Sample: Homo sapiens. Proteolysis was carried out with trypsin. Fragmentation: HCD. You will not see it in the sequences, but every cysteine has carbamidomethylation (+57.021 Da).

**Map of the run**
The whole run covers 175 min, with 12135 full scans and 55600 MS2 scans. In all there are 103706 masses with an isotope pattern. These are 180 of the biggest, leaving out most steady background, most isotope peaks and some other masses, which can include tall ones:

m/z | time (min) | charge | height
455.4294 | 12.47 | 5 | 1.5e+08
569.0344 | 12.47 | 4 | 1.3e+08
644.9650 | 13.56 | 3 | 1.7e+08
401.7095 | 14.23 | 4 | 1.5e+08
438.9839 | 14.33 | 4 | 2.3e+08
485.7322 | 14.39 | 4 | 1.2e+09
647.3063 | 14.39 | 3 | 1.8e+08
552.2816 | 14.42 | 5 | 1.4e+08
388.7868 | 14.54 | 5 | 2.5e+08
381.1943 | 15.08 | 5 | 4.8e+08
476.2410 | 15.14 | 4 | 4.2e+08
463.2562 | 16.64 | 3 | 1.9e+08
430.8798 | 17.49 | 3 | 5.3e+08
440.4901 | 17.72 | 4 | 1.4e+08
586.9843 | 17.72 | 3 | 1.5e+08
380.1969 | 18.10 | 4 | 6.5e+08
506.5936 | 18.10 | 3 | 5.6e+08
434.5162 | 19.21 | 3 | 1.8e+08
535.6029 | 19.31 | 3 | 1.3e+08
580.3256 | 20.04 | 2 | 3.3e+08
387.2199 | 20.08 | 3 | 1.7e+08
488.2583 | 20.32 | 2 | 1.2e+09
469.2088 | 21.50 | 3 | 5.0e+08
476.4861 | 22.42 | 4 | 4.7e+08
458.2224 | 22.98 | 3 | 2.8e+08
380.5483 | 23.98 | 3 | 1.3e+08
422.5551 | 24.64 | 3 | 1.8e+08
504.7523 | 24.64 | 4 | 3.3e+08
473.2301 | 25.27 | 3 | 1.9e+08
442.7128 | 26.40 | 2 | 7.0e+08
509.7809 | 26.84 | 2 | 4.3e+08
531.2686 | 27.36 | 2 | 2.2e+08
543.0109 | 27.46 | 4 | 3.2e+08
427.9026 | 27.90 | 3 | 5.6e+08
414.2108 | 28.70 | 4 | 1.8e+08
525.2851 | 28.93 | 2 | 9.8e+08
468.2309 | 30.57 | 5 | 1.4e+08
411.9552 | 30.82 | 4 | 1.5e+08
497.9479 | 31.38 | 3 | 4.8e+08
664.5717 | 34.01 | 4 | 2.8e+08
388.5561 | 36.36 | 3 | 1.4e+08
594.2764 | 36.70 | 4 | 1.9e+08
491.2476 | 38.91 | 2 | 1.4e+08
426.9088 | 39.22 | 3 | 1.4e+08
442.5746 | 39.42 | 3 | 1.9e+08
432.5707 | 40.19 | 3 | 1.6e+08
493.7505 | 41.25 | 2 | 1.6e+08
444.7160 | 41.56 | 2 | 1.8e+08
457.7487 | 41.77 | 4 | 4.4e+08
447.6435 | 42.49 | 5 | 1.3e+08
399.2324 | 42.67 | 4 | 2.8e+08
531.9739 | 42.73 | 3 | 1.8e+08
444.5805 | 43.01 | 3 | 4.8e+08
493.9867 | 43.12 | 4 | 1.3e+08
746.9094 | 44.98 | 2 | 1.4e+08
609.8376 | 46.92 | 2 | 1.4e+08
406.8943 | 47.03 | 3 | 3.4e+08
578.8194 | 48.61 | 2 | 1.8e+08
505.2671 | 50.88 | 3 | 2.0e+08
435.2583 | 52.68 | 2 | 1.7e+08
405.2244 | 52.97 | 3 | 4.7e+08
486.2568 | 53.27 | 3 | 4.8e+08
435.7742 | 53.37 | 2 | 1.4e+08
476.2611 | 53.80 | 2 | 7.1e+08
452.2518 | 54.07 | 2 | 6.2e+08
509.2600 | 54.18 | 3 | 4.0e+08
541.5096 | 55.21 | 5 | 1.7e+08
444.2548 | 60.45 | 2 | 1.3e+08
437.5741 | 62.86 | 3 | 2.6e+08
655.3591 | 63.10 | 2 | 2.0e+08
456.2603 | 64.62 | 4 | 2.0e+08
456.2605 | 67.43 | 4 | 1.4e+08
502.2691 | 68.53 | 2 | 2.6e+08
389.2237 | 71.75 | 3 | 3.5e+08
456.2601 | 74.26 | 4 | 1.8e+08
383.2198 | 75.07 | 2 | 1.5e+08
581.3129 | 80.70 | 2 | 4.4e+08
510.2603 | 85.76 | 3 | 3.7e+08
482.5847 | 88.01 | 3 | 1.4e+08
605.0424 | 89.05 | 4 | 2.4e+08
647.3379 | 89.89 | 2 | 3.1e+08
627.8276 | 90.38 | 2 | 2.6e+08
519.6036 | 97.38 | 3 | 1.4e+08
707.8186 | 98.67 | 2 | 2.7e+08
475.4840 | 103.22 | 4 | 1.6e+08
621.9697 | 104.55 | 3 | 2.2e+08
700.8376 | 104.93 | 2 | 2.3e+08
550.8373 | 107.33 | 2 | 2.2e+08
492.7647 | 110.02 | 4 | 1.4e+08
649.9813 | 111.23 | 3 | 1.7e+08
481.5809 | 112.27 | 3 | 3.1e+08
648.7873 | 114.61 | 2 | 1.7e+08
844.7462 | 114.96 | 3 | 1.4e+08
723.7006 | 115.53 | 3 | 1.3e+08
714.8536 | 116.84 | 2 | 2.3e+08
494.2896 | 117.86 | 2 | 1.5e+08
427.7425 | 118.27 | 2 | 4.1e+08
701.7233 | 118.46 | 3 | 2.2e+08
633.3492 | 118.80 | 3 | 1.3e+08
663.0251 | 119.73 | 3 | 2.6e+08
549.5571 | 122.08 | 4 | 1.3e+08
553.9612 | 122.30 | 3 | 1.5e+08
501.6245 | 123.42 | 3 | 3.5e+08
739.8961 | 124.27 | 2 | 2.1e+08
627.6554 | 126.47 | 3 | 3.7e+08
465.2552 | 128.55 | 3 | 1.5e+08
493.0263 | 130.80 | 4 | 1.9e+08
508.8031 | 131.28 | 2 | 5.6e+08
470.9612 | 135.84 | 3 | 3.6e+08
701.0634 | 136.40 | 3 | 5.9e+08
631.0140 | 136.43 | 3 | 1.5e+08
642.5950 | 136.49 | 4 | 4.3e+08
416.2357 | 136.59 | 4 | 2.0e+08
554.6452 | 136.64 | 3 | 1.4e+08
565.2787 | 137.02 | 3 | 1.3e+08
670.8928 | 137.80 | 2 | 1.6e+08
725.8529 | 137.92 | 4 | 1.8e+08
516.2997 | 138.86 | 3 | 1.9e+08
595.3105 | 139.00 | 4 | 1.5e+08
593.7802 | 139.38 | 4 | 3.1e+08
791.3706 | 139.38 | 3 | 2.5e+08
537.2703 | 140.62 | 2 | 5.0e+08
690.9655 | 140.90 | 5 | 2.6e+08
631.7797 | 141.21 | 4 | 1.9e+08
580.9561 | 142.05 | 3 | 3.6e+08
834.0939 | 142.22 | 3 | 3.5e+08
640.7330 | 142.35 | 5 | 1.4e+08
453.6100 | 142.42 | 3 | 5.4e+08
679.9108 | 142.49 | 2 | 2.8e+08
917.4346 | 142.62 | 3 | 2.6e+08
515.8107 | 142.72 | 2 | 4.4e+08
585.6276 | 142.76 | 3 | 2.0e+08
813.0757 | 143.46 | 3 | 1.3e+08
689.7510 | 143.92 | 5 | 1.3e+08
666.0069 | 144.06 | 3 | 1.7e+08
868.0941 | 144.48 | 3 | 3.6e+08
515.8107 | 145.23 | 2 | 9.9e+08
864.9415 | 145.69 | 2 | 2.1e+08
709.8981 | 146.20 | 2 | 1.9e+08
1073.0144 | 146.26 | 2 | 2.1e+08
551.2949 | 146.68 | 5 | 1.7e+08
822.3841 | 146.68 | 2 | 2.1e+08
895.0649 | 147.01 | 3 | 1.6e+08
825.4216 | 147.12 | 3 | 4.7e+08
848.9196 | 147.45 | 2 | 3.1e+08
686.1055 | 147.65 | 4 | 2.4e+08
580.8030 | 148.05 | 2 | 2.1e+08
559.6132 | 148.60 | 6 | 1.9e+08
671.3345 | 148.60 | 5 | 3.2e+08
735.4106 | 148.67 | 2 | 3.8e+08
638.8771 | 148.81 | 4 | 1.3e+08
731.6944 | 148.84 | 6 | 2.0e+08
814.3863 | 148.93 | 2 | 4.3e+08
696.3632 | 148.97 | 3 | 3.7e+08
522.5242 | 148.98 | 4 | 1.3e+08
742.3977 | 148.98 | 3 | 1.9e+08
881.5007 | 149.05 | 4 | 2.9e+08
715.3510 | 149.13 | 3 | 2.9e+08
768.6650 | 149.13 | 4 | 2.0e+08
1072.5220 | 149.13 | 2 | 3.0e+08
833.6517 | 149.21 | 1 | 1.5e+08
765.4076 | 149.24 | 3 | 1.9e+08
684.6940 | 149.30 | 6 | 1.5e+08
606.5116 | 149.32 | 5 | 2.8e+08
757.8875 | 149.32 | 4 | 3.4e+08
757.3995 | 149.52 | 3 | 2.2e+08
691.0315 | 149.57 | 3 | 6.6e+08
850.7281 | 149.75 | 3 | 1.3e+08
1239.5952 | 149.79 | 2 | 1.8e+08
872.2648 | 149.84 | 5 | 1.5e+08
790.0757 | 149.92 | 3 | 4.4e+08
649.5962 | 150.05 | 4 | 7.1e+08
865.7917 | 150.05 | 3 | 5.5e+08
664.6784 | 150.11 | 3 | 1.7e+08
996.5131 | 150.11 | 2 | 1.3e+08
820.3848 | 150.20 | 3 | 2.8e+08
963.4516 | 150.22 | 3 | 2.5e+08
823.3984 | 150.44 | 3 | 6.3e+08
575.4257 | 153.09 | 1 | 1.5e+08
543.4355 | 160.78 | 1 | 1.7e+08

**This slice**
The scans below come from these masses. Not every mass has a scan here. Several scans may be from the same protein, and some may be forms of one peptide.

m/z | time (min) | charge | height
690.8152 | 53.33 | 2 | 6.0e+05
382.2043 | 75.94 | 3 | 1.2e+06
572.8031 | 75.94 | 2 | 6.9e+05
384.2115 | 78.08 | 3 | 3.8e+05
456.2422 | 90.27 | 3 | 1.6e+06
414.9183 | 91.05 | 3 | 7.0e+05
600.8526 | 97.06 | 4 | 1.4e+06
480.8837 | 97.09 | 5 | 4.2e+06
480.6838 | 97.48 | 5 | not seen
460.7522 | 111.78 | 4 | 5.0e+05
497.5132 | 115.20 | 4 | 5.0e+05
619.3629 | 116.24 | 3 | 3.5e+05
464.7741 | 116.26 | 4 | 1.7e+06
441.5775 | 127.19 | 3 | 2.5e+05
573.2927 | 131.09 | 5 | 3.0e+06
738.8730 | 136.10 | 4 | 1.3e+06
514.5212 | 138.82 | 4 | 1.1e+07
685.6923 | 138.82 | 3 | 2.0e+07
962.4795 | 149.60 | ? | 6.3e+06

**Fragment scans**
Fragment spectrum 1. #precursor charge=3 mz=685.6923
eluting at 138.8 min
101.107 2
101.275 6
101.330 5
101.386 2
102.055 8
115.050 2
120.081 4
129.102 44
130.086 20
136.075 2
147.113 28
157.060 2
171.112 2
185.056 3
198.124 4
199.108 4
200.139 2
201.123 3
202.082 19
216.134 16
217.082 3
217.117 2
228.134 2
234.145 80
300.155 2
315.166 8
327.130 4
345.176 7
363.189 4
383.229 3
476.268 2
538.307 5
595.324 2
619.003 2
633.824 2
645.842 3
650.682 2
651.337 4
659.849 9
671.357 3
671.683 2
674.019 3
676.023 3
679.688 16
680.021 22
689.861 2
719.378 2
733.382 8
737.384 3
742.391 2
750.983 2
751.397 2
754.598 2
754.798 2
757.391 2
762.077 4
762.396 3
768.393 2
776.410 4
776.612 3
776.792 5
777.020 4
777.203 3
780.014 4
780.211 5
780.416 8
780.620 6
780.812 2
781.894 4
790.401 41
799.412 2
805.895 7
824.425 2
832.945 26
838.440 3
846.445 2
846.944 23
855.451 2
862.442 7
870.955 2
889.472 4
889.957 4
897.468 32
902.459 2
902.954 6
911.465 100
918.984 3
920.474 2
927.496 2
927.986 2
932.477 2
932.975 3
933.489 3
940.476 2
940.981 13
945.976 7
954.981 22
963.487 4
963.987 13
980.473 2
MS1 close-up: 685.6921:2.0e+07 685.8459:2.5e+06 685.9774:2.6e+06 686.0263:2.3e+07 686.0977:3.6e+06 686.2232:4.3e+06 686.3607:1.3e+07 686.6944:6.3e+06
Marked peaks: [(147.113, "y1"), (234.145, "y2"), (363.189, "y3"), (476.268, "y4"), (737.384, "y6"), (980.473, "y8"), (870.955, "y14²⁺"), (927.496, "y15²⁺"), (202.082, "b2"), (315.166, "b3"), (538.307, "b9²⁺"), (595.324, "b10²⁺"), (659.849, "b11²⁺"), (733.382, "b12²⁺"), (790.401, "b13²⁺"), (846.944, "b14²⁺"), (911.465, "b15²⁺"), (954.981, "b16²⁺"), (129.102, "y1-H2O"), (130.086, "y1-NH3"), (216.134, "y2-H2O"), (217.117, "y2-NH3"), (345.176, "y3-H2O"), (719.378, "y6-H2O"), (805.895, "y13-NH3²⁺"), (862.442, "y14-NH3²⁺"), (918.984, "y15-NH3²⁺"), (185.056, "b2-NH3"), (651.337, "b11-NH3²⁺"), (781.894, "b13-NH3²⁺"), (902.954, "b15-NH3²⁺"), (945.976, "b16-H2O²⁺"), (679.688, "precursor-H2O³⁺"), (680.021, "precursor-NH3³⁺"), (200.139, "internal NL-CO"), (201.123, "internal LS"), (217.082, "internal ES"), (228.134, "internal NL"), (101.107, "Imm-K"), (102.055, "Imm-E"), (120.081, "Imm-F")]
Peptide call: SNLLSRFTRNEFNLESK
Est. probability: 99%
Protein: Ras-related protein Rab-11B (RAB11B, Q15907) (or a close relative)

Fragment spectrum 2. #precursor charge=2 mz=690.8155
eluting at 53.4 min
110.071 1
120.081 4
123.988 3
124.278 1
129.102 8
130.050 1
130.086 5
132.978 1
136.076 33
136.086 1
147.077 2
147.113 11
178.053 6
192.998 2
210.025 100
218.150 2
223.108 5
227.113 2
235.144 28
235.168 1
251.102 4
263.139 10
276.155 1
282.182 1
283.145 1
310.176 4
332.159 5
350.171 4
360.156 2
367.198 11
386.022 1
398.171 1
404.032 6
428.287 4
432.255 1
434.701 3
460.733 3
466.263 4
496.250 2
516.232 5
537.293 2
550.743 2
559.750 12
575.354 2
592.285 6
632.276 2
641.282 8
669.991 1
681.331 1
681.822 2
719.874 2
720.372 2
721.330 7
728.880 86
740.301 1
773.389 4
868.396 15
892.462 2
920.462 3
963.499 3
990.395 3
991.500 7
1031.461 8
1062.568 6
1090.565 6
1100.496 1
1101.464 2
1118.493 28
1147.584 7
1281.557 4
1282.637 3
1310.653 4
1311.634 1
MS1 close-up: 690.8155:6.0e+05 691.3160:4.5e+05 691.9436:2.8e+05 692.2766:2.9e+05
Marked peaks: [(147.113, "y1"), (276.155, "y2"), (432.255, "y3"), (592.285, "y4"), (721.330, "y5"), (868.396, "y6"), (434.701, "y6²⁺"), (1031.461, "y7"), (516.232, "y7²⁺"), (1118.493, "y8"), (559.750, "y8²⁺"), (1281.557, "y9"), (641.282, "y9²⁺"), (263.139, "b2"), (350.171, "b3"), (129.102, "y1-H2O"), (130.086, "y1-NH3"), (1101.464, "y8-NH3"), (550.743, "y8-H2O²⁺"), (632.276, "y9-H2O²⁺"), (332.159, "b3-H2O"), (235.144, "a2"), (398.171, "internal SYF"), (120.081, "Imm-F"), (136.076, "Imm-Y")]
Peptide call: VYSYFECREK
Est. probability: 99%
Protein: Nicotinamide phosphoribosyltransferase (NAMPT, P43490)

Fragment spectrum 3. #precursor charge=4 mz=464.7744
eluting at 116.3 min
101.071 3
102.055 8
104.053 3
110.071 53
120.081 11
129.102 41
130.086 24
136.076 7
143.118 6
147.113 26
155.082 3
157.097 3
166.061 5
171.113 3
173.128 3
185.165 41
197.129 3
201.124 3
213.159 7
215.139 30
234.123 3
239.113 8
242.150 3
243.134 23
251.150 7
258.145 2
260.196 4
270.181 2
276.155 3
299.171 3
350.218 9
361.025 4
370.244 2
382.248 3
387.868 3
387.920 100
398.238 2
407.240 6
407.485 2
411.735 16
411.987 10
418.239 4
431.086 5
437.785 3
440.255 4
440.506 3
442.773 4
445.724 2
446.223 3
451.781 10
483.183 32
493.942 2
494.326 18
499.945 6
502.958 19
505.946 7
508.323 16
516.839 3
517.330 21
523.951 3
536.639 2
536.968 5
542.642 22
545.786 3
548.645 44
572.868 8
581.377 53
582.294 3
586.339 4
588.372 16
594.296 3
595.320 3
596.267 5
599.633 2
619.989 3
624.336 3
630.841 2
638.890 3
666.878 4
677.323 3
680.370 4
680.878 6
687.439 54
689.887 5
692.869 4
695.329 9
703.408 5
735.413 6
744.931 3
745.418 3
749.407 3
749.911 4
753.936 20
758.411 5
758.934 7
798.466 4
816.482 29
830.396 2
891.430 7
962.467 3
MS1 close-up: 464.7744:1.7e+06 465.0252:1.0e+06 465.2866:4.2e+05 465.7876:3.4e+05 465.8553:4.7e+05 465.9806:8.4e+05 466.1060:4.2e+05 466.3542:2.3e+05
Marked peaks: [(147.113, "y1"), (260.196, "y2"), (581.377, "y9²⁺"), (387.920, "y9³⁺"), (638.890, "y10²⁺"), (703.408, "y11²⁺"), (753.936, "y12²⁺"), (502.958, "y12³⁺"), (548.645, "y13³⁺"), (411.735, "y13⁴⁺"), (586.339, "y14³⁺"), (213.159, "b2"), (350.218, "b3"), (695.329, "b6"), (129.102, "y1-H2O"), (130.086, "y1-NH3"), (572.868, "y9-NH3²⁺"), (744.931, "y12-H2O²⁺"), (745.418, "y12-NH3²⁺"), (677.323, "b6-H2O"), (689.887, "b11-H2O²⁺"), (185.165, "a2"), (173.128, "internal IS-CO"), (201.124, "internal IS"), (239.113, "internal HT"), (251.150, "internal IH"), (483.183, "internal HTED"), (102.055, "Imm-E"), (110.071, "Imm-H"), (136.076, "Imm-Y"), (411.987, "y13⁴⁺+i")]
Peptide call: VIHTEDYRLRLISLK
Est. probability: 99%
Protein: Tyrosine-protein phosphatase non-receptor type 5 (PTPN5, P54829)

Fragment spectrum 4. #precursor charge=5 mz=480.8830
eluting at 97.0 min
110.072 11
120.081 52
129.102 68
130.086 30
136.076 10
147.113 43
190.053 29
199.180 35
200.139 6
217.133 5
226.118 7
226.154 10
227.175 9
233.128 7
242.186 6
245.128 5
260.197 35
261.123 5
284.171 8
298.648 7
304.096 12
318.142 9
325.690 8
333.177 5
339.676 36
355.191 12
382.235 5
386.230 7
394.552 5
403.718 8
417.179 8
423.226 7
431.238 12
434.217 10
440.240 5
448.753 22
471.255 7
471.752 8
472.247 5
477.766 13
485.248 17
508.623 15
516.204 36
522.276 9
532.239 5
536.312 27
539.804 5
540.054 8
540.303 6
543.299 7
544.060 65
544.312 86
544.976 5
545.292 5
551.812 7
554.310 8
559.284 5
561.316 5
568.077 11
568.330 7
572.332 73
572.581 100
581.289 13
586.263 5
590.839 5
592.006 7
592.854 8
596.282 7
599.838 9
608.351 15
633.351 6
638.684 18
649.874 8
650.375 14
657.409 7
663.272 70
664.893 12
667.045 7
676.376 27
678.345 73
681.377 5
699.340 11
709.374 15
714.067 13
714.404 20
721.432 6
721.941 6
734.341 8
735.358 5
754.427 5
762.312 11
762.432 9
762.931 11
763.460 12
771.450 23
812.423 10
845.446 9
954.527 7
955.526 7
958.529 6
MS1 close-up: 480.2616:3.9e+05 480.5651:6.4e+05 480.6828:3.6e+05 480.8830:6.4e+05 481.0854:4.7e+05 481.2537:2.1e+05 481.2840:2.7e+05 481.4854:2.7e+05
Marked peaks: [(147.113, "y1"), (260.197, "y2"), (845.446, "y7"), (423.226, "y7²⁺"), (958.529, "y8"), (536.312, "y9²⁺"), (592.854, "y10²⁺"), (649.874, "y11²⁺"), (762.432, "y13²⁺"), (508.623, "y13³⁺"), (227.175, "b2"), (608.351, "b10²⁺"), (664.893, "b11²⁺"), (721.432, "b12²⁺"), (714.067, "b18³⁺"), (129.102, "y1-H2O"), (130.086, "y1-NH3"), (242.186, "y2-H2O"), (471.255, "y8-NH3²⁺"), (599.838, "b10-NH3²⁺"), (199.180, "a2"), (110.072, "Imm-H"), (650.375, "y11²⁺+i"), (714.404, "b18³⁺+i"), (762.931, "y13²⁺+i")]
Peptide call: ILHRDLKPQNLLINERGELK as its M+1 isotope
Est. probability: 90%
Protein: Cyclin-dependent kinase 18 (CDK18, Q07002)

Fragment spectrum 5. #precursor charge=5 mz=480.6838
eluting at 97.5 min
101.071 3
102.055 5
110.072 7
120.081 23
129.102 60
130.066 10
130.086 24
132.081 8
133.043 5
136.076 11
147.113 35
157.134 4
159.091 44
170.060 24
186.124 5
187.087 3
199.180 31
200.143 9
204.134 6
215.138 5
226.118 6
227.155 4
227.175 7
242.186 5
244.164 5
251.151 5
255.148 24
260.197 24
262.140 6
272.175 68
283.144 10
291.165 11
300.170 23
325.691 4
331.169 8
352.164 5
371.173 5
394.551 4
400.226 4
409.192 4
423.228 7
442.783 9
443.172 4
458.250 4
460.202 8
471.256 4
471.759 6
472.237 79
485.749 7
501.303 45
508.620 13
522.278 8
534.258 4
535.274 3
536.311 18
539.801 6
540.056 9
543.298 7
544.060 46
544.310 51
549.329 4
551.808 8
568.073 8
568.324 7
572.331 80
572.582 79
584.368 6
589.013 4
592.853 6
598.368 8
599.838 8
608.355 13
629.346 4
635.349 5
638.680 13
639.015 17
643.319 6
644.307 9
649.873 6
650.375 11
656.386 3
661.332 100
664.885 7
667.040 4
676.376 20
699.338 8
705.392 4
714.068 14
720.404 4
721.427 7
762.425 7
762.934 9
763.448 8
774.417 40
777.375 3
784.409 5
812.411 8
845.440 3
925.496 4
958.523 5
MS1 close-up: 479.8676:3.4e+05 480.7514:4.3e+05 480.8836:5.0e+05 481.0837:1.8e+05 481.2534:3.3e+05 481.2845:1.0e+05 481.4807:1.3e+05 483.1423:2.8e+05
Marked peaks: [(147.113, "y1"), (260.197, "y2"), (845.440, "y7"), (423.228, "y7²⁺"), (958.523, "y8"), (536.311, "y9²⁺"), (592.853, "y10²⁺"), (649.873, "y11²⁺"), (762.425, "y13²⁺"), (508.620, "y13³⁺"), (589.013, "y15³⁺"), (227.175, "b2"), (608.355, "b10²⁺"), (664.885, "b11²⁺"), (721.427, "b12²⁺"), (714.068, "b18³⁺"), (129.102, "y1-H2O"), (130.086, "y1-NH3"), (242.186, "y2-H2O"), (471.256, "y8-NH3²⁺"), (705.392, "y12-NH3²⁺"), (599.838, "b10-NH3²⁺"), (656.386, "b11-NH3²⁺"), (199.180, "a2"), (101.071, "Imm-Q"), (102.055, "Imm-E"), (110.072, "Imm-H"), (762.934, "y13²⁺+i")]
Peptide call: ILHRDLKPQNLLINERGELK
Est. probability: 99%
Protein: Cyclin-dependent kinase 18 (CDK18, Q07002)

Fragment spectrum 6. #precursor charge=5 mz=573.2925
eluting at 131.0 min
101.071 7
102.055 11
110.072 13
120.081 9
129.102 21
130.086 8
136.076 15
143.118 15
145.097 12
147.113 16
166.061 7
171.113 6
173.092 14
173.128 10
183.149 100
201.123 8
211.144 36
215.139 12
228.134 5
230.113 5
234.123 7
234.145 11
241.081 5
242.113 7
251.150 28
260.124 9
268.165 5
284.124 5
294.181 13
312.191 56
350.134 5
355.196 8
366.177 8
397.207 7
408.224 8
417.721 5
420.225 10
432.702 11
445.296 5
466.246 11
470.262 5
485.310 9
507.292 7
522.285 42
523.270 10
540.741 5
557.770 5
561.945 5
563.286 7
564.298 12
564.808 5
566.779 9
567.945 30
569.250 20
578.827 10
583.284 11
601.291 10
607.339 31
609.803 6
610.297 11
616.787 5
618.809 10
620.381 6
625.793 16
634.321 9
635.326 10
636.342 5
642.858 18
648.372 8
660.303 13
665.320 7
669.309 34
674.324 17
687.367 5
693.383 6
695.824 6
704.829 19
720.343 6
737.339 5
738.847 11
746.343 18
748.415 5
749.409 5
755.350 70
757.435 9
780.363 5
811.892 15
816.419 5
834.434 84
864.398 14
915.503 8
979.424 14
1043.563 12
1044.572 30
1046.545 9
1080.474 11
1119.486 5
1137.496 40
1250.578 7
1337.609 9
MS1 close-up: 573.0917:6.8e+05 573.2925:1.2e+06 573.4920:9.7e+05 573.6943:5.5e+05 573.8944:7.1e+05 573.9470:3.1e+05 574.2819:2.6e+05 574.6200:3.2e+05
Marked peaks: [(147.113, "y1"), (294.181, "y2"), (408.224, "y3"), (507.292, "y4"), (620.381, "y5"), (757.435, "y6"), (915.503, "y8"), (1043.563, "y10"), (522.285, "y10²⁺"), (578.827, "y11²⁺"), (607.339, "y12²⁺"), (642.858, "y13²⁺"), (693.383, "y14²⁺"), (251.150, "b2"), (366.177, "b3"), (566.779, "b10²⁺"), (610.297, "b11²⁺"), (674.324, "b12²⁺"), (738.847, "b13²⁺"), (129.102, "y1-H2O"), (130.086, "y1-NH3"), (557.770, "b10-H2O²⁺"), (601.291, "b11-H2O²⁺"), (665.320, "b12-H2O²⁺"), (780.363, "b14-H2O²⁺"), (228.134, "internal GIG"), (230.113, "internal TAG"), (101.071, "Imm-Q"), (102.055, "Imm-E"), (110.072, "Imm-H"), (120.081, "Imm-F"), (136.076, "Imm-Y"), (1044.572, "y10+i")]
Peptide call: LHDFGYRGVSSQETAGIGASAHLVNFK as its M+1 isotope
Est. probability: 99%
Protein: Nicotinamide phosphoribosyltransferase (NAMPT, P43490)

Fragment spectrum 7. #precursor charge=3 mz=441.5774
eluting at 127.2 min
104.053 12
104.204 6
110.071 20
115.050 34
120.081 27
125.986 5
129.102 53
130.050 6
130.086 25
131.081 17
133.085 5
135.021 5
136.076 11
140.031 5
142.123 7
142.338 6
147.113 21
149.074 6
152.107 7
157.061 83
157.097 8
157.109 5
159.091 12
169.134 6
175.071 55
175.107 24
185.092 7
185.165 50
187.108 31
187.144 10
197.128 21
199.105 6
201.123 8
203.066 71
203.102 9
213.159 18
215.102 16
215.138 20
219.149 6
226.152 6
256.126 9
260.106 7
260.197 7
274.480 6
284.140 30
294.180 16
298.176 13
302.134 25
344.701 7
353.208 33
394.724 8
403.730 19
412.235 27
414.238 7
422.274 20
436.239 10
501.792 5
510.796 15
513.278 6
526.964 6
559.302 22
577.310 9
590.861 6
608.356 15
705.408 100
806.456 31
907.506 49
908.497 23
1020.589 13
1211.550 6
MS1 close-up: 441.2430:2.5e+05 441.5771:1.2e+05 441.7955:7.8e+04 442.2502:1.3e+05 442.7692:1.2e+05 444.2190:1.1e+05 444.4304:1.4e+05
Marked peaks: [(147.113, "y1"), (294.180, "y2"), (422.274, "y3"), (608.356, "y4"), (705.408, "y5"), (353.208, "y5²⁺"), (806.456, "y6"), (403.730, "y6²⁺"), (907.506, "y7"), (1020.589, "y8"), (510.796, "y8²⁺"), (412.235, "y10³⁺"), (203.066, "b2"), (302.134, "b3"), (129.102, "y1-H2O"), (130.086, "y1-NH3"), (394.724, "y6-H2O²⁺"), (501.792, "y8-H2O²⁺"), (175.071, "a2"), (175.107, "internal TT-CO"), (185.092, "internal TT-H2O"), (185.165, "internal VL-CO"), (187.108, "internal DV-CO"), (187.144, "internal LT-CO"), (197.128, "internal LT-H2O"), (199.105, "internal TP"), (203.102, "internal TT"), (213.159, "internal VL"), (215.102, "internal DV"), (215.138, "internal LT"), (284.140, "internal PW"), (513.278, "internal TPWK"), (559.302, "internal PWKF"), (120.081, "Imm-F"), (159.091, "Imm-W")]
Peptide call: SDVLTTPWKFK as its M+1 isotope
Est. probability: 99%
Protein: Tyrosine-protein kinase JAK1 (JAK1, P23458)

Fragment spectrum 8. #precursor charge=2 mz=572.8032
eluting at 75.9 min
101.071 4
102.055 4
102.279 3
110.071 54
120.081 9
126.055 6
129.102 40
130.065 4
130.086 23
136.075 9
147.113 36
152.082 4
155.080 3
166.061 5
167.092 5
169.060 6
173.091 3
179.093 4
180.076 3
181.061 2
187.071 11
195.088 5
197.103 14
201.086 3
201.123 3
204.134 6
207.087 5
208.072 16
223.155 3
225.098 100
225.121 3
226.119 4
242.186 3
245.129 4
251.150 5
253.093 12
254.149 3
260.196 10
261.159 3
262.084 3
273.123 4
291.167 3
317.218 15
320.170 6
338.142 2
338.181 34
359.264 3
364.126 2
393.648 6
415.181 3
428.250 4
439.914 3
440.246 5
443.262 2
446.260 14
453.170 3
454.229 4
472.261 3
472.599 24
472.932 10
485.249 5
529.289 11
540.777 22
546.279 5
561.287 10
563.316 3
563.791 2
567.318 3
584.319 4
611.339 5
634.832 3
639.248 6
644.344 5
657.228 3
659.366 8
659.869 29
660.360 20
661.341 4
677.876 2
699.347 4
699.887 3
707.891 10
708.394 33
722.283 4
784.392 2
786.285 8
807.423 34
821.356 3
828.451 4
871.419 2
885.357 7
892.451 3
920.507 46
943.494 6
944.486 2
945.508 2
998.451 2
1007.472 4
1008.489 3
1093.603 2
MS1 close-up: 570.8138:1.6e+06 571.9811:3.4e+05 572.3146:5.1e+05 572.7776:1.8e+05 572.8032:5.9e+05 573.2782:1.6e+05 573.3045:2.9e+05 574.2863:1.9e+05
Marked peaks: [(147.113, "y1"), (260.196, "y2"), (317.218, "y3"), (446.260, "y4"), (561.287, "y5"), (660.360, "y6"), (807.423, "y7"), (920.507, "y8"), (529.289, "y9²⁺"), (225.098, "b2"), (338.181, "b3"), (485.249, "b4"), (584.319, "b5"), (699.347, "b6"), (129.102, "y1-H2O"), (130.086, "y1-NH3"), (242.186, "y2-H2O"), (428.250, "y4-H2O"), (207.087, "b2-H2O"), (320.170, "b3-H2O"), (197.103, "a2"), (169.060, "internal EG-H2O"), (187.071, "internal EG"), (223.155, "internal HL-CO"), (251.150, "internal HL"), (261.159, "internal LF"), (415.181, "internal DEGL"), (102.055, "Imm-E"), (110.071, "Imm-H"), (120.081, "Imm-F")]
Peptide call: SHLFVDEGLK
Est. probability: 99%
Protein: Intraflagellar transport protein 140 homolog (IFT140, Q96RY7)
Probable second peptide in the scan: HDEAWM(+15.99)VLK, charge 2, m/z 572.78; its peaks: b2 253.093, y3 359.264, b4 453.170, b5 639.248, b6 786.285, b7 885.357

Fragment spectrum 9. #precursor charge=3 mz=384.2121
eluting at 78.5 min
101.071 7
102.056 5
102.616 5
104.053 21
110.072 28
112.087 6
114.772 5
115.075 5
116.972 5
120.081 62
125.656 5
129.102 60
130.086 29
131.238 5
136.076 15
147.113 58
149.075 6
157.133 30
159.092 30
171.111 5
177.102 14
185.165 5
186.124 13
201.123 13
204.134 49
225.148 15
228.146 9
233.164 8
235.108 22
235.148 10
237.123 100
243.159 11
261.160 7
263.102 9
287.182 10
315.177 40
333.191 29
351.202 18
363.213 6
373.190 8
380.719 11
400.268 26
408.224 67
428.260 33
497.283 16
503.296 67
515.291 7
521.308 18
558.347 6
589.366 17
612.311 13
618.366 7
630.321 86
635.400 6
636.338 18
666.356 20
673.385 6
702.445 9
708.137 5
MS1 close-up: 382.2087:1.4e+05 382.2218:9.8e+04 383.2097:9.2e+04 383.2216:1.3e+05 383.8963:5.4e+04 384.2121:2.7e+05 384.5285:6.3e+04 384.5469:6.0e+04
Marked peaks: [(147.113, "y1"), (204.134, "y2"), (351.202, "y3"), (408.224, "y4"), (521.308, "y5"), (261.160, "y5²⁺"), (636.338, "y6"), (228.146, "b2"), (315.177, "b3"), (428.260, "b4"), (515.291, "b5"), (630.321, "b6"), (129.102, "y1-H2O"), (130.086, "y1-NH3"), (186.124, "y2-H2O"), (333.191, "y3-H2O"), (497.283, "b5-H2O"), (612.311, "b6-H2O"), (287.182, "a3"), (400.268, "a4"), (171.111, "internal IG"), (201.123, "internal SL"), (112.087, "Imm-R-NH3"), (120.081, "Imm-F")]
Peptide call: RASLSDIGFGK
Est. probability: 99%
Protein: Cyclin-dependent kinase 18 (CDK18, Q07002)

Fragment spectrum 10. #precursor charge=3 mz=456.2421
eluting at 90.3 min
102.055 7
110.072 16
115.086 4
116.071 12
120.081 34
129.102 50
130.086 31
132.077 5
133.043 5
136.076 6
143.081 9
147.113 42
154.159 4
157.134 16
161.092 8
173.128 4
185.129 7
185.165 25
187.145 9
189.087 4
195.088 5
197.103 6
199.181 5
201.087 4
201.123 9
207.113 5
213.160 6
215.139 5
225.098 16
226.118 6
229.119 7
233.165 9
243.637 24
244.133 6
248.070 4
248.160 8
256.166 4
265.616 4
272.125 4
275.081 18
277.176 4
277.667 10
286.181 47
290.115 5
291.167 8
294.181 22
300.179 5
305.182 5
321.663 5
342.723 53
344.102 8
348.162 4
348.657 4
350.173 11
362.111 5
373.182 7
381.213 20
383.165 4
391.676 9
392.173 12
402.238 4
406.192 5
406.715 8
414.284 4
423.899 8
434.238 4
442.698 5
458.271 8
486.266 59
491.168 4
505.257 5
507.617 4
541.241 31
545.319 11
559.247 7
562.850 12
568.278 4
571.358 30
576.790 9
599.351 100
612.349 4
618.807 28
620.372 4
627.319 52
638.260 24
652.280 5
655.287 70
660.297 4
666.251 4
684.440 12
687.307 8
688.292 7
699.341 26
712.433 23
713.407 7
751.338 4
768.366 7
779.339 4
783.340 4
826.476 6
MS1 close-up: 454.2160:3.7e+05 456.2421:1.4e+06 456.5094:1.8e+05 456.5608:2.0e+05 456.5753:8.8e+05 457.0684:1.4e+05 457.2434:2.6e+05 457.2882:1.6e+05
Marked peaks: [(147.113, "y1"), (294.181, "y2"), (381.213, "y3"), (541.241, "y4"), (655.287, "y5"), (768.366, "y6"), (576.790, "y9²⁺"), (627.319, "y10²⁺"), (215.139, "b2"), (486.266, "b4"), (243.637, "b4²⁺"), (599.351, "b5"), (300.179, "b5²⁺"), (712.433, "b6"), (826.476, "b7"), (129.102, "y1-H2O"), (130.086, "y1-NH3"), (638.260, "y5-NH3"), (751.338, "y6-NH3"), (568.278, "y9-NH3²⁺"), (618.807, "y10-NH3²⁺"), (187.145, "a2"), (458.271, "a4"), (571.358, "a5"), (684.440, "a6"), (201.123, "internal DL-CO"), (229.119, "internal DL"), (248.070, "internal CS"), (275.081, "internal NC"), (344.102, "internal NCS-H2O"), (362.111, "internal NCS"), (373.182, "internal TRD"), (120.081, "Imm-F"), (133.043, "Imm-C(cam)")]
Peptide call: LTRDLLNCSFK
Est. probability: 99%
Protein: Nicotinamide phosphoribosyltransferase (NAMPT, P43490)

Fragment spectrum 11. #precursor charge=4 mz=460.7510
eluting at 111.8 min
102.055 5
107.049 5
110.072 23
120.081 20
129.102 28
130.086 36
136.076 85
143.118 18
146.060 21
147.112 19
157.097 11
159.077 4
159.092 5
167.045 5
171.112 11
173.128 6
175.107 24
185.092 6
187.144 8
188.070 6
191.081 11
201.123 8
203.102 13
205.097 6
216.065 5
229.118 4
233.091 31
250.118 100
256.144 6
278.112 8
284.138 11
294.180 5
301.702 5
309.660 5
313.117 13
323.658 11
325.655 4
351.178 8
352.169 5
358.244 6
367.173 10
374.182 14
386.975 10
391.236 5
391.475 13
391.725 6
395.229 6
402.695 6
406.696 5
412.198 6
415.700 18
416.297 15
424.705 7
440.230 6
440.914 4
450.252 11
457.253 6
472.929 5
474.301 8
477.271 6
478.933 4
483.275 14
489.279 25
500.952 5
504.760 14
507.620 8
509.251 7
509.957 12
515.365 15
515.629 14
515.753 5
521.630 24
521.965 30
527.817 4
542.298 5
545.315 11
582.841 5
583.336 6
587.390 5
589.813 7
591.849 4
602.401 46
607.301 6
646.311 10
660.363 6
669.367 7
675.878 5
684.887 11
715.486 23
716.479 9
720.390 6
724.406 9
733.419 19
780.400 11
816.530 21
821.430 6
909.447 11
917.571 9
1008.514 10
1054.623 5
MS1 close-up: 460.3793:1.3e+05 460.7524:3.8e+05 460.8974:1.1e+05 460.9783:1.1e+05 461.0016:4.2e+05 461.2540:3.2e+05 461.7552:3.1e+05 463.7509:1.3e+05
Marked peaks: [(147.112, "y1"), (416.297, "y3"), (515.365, "y4"), (602.401, "y5"), (301.702, "y5²⁺"), (715.486, "y6"), (358.244, "y6²⁺"), (816.530, "y7"), (917.571, "y8"), (1054.623, "y9"), (527.817, "y9²⁺"), (591.849, "y10²⁺"), (684.887, "y11²⁺"), (733.419, "y12²⁺"), (489.279, "y12³⁺"), (521.630, "y13³⁺"), (391.475, "y13⁴⁺"), (278.112, "b2"), (129.102, "y1-H2O"), (130.086, "y1-NH3"), (582.841, "y10-H2O²⁺"), (583.336, "y10-NH3²⁺"), (675.878, "y11-H2O²⁺"), (724.406, "y12-H2O²⁺"), (250.118, "a2"), (173.128, "internal LS-CO"), (175.107, "internal TT-CO"), (185.092, "internal TT-H2O"), (201.123, "internal LS"), (203.102, "internal TT"), (256.144, "internal PW-CO"), (284.138, "internal PW"), (367.173, "internal QHT"), (412.198, "internal PWQ"), (509.251, "internal PPWQ"), (646.311, "internal PPWQH"), (110.072, "Imm-H"), (136.076, "Imm-Y"), (159.092, "Imm-W"), (391.725, "y13⁴⁺+i"), (521.965, "y13³⁺+i")]
Peptide call: NYPPWQHTTLSVLRK
Est. probability: 99%
Protein: Leucine--tRNA ligase, cytoplasmic (LARS1, Q9P2J5)

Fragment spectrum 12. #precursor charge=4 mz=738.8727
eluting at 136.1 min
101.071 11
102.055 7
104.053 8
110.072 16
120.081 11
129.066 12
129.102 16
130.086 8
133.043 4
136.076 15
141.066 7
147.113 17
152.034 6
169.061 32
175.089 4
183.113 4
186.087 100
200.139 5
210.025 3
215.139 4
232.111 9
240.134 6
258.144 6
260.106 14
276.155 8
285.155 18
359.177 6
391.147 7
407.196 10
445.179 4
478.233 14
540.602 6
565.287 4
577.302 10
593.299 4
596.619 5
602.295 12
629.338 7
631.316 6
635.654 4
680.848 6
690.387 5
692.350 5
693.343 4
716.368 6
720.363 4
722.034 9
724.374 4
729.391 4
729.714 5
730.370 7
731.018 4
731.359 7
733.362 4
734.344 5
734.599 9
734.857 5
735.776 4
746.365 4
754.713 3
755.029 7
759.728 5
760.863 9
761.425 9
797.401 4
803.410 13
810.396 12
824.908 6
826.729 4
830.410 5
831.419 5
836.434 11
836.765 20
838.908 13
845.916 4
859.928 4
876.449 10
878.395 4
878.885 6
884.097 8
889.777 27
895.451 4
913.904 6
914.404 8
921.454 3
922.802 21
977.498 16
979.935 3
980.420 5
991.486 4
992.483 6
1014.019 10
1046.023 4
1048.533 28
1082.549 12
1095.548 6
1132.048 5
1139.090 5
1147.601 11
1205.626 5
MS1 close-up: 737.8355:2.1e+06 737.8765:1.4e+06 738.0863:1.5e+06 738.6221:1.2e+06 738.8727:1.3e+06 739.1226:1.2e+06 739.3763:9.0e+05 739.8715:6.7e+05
Marked peaks: [(147.113, "y1"), (276.155, "y2"), (407.196, "y3"), (478.233, "y4"), (577.302, "y5"), (690.387, "y6"), (761.425, "y7"), (876.449, "y8"), (977.498, "y9"), (1048.533, "y10"), (1147.601, "y11"), (1014.019, "y20²⁺"), (1082.549, "y21²⁺"), (722.034, "y21³⁺"), (1139.090, "y22²⁺"), (759.728, "y22³⁺"), (803.410, "y23³⁺"), (836.434, "y24³⁺"), (889.777, "y25³⁺"), (922.802, "y26³⁺"), (692.350, "y26⁴⁺"), (186.087, "b2"), (285.155, "b3"), (838.908, "b16²⁺"), (602.295, "b17³⁺"), (731.018, "b21³⁺"), (129.102, "y1-H2O"), (130.086, "y1-NH3"), (258.144, "y2-H2O"), (169.061, "b2-NH3"), (733.362, "b14-NH3²⁺"), (232.111, "internal VC-CO"), (260.106, "internal VC"), (359.177, "internal VCV"), (391.147, "internal CVM"), (101.071, "Imm-Q"), (102.055, "Imm-E"), (104.053, "Imm-M"), (110.072, "Imm-H"), (133.043, "Imm-C(cam)"), (731.359, "b21³⁺+i"), (836.765, "y24³⁺+i")]
Peptide call: GQVCVMIHSGSRGLGHQVATDALVAMEK as its M+1 isotope
Est. probability: 99%
Protein: RNA-splicing ligase RtcB homolog (RTCB, Q9Y3I0)

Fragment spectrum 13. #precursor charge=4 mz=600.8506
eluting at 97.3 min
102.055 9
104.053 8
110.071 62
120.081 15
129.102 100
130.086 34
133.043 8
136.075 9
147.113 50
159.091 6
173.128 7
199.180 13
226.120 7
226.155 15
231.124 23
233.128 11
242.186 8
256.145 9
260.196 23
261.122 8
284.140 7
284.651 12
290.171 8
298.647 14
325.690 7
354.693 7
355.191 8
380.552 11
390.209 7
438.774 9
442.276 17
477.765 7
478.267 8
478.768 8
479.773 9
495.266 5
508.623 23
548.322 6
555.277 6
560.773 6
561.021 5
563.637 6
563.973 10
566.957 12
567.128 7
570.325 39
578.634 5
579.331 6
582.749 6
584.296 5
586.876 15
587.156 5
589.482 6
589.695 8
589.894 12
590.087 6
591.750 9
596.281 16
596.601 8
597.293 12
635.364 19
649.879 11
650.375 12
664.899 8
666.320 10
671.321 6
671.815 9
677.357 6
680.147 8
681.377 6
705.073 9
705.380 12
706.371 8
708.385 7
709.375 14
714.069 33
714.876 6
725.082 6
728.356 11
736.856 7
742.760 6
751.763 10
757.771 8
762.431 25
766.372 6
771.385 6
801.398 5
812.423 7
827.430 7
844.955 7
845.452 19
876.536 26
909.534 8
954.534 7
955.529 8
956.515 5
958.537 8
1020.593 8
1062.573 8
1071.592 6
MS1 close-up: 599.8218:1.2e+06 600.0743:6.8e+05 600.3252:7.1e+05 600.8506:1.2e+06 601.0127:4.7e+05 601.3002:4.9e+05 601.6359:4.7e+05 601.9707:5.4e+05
Marked peaks: [(147.113, "y1"), (260.196, "y2"), (845.452, "y7"), (958.537, "y8"), (479.773, "y8²⁺"), (649.879, "y11²⁺"), (762.431, "y13²⁺"), (508.623, "y13³⁺"), (725.082, "y18³⁺"), (635.364, "b5"), (876.536, "b7"), (438.774, "b7²⁺"), (664.899, "b11²⁺"), (714.069, "b18³⁺"), (751.763, "b19³⁺"), (129.102, "y1-H2O"), (130.086, "y1-NH3"), (242.186, "y2-H2O"), (827.430, "y7-H2O"), (705.380, "y12-NH3²⁺"), (199.180, "a2"), (102.055, "Imm-E"), (110.071, "Imm-H"), (650.375, "y11²⁺+i")]
Peptide call: ILHRDLKPQNLLINERGELK as its M+1 isotope
Est. probability: 90%
Protein: Cyclin-dependent kinase 18 (CDK18, Q07002)

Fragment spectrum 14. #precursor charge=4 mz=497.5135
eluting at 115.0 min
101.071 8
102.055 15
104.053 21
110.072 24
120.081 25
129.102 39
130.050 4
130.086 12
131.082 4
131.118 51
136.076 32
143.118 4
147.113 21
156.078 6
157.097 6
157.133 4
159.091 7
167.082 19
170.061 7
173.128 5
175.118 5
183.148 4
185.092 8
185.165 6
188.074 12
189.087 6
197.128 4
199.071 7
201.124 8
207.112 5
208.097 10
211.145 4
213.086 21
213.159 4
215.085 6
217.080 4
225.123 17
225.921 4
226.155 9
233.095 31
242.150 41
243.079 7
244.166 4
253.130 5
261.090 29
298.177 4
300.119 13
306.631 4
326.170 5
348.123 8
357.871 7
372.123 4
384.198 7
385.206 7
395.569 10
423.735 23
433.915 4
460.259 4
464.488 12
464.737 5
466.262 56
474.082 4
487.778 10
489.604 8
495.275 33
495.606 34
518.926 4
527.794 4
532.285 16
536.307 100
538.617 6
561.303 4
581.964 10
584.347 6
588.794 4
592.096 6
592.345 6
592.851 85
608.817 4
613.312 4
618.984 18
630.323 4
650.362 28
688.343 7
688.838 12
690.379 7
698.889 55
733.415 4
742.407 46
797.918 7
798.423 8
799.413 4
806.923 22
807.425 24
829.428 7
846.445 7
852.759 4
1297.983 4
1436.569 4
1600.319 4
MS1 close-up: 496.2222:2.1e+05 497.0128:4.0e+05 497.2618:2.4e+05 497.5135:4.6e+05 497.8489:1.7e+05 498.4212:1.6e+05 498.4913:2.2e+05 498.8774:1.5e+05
Marked peaks: [(175.118, "y1"), (423.735, "y7²⁺"), (487.778, "y8²⁺"), (536.307, "y9²⁺"), (357.871, "y9³⁺"), (592.851, "y10²⁺"), (395.569, "y10³⁺"), (650.362, "y11²⁺"), (433.915, "y11³⁺"), (698.889, "y12²⁺"), (466.262, "y12³⁺"), (742.407, "y13²⁺"), (495.275, "y13³⁺"), (806.923, "y14²⁺"), (581.964, "y15³⁺"), (242.150, "b2"), (829.428, "y7-NH3"), (527.794, "y9-NH3²⁺"), (690.379, "y12-NH3²⁺"), (797.918, "y14-H2O²⁺"), (798.423, "y14-NH3²⁺"), (225.123, "b2-NH3"), (157.097, "internal SP-CO"), (167.082, "internal SP-H2O"), (173.128, "internal LS-CO"), (183.148, "internal LP-CO"), (185.092, "internal SP"), (189.087, "internal ES-CO"), (199.071, "internal ES-H2O"), (201.124, "internal LS"), (211.145, "internal LP"), (213.086, "internal PD"), (217.080, "internal ES"), (226.155, "internal PK"), (233.095, "internal ME-CO"), (243.079, "internal ME-H2O"), (261.090, "internal ME"), (298.177, "internal PLS"), (300.119, "internal SPD"), (326.170, "internal PDL"), (348.123, "internal MES"), (101.071, "Imm-Q"), (102.055, "Imm-E"), (104.053, "Imm-M"), (495.606, "y13³⁺+i"), (807.425, "y14²⁺+i")]
Peptide call: LQMESPDLPKPLSRMSR as its M+2 isotope
Est. probability: 99%
Protein: Cyclin-dependent kinase 18 (CDK18, Q07002)

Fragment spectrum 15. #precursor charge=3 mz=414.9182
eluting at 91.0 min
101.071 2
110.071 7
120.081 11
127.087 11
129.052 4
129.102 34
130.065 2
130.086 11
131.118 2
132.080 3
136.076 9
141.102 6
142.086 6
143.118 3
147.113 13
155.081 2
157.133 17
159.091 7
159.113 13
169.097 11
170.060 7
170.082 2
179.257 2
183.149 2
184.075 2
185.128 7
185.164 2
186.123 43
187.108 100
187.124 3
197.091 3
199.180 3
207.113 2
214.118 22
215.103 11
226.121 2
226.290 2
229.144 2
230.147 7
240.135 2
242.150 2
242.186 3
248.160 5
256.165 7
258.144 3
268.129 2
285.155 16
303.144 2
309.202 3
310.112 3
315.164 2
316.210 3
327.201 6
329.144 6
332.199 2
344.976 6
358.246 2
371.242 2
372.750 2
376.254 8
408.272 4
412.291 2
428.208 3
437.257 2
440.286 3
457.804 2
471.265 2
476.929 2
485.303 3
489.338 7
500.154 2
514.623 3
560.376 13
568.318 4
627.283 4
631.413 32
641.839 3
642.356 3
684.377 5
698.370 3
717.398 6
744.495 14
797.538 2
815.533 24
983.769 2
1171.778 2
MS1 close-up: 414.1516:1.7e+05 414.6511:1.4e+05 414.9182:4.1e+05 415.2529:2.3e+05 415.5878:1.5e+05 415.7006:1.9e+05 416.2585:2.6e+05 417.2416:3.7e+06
Marked peaks: [(147.113, "y1"), (248.160, "y2"), (376.254, "y3"), (489.338, "y4"), (560.376, "y5"), (631.413, "y6"), (316.210, "y6²⁺"), (744.495, "y7"), (372.750, "y7²⁺"), (815.533, "y8"), (408.272, "y8²⁺"), (457.804, "y9²⁺"), (215.103, "b2"), (329.144, "b3"), (428.208, "b4"), (129.102, "y1-H2O"), (130.086, "y1-NH3"), (230.147, "y2-H2O"), (358.246, "y3-H2O"), (197.091, "b2-H2O"), (187.108, "a2"), (157.133, "internal AI-CO"), (185.128, "internal AI"), (186.123, "internal VN-CO"), (214.118, "internal VN"), (242.186, "internal IK"), (256.165, "internal AIA"), (285.155, "internal NVA"), (327.201, "internal AIAA")]
Peptide call: DVNVAIAAIKTK
Est. probability: 99%
Protein: Tubulin alpha-8 chain (TUBA8, Q9NY65)

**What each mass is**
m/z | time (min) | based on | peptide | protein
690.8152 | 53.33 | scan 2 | VYSYFECREK | NAMPT
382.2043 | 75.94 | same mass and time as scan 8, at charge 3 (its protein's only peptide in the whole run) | SHLFVDEGLK | IFT140 (rests on one peptide)
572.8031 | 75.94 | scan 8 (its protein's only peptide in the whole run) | SHLFVDEGLK | IFT140 (rests on one peptide)
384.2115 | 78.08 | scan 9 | RASLSDIGFGK | CDK18
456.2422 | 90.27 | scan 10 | LTRDLLNCSFK | NAMPT
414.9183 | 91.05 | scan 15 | DVNVAIAAIKTK | TUBA8
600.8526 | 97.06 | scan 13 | ILHRDLKPQNLLINERGELK as its M+1 isotope | CDK18
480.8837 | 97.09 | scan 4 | ILHRDLKPQNLLINERGELK as its M+1 isotope | CDK18
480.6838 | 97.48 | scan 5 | ILHRDLKPQNLLINERGELK | CDK18
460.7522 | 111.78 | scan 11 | NYPPWQHTTLSVLRK | LARS1
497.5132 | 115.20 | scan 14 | LQMESPDLPKPLSRMSR as its M+2 isotope | CDK18
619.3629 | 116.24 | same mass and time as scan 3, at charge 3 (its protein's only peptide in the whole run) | VIHTEDYRLRLISLK | PTPN5 (rests on one peptide)
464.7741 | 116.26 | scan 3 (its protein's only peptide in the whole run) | VIHTEDYRLRLISLK | PTPN5 (rests on one peptide)
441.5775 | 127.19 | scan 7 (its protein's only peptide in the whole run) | SDVLTTPWKFK as its M+1 isotope | JAK1 (rests on one peptide)
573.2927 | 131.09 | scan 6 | LHDFGYRGVSSQETAGIGASAHLVNFK as its M+1 isotope | NAMPT
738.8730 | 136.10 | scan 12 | GQVCVMIHSGSRGLGHQVATDALVAMEK as its M+1 isotope | RTCB
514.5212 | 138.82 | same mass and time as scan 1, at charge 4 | SNLLSRFTRNEFNLESK | RAB11B (or a close relative)
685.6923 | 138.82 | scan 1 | SNLLSRFTRNEFNLESK | RAB11B (or a close relative)
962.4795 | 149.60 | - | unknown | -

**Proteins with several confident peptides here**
- Scans 2, 6 and 10: 3 peptides of Nicotinamide phosphoribosyltransferase (NAMPT, P43490). These scans cover residues 33-42, 190-216 and 390-400 of its 491 residues.
- Scans 4, 5, 9, 13 and 14: 3 peptides of Cyclin-dependent kinase 18 (CDK18, Q07002). These scans cover residues 113-140 and 261-280 of its 474 residues.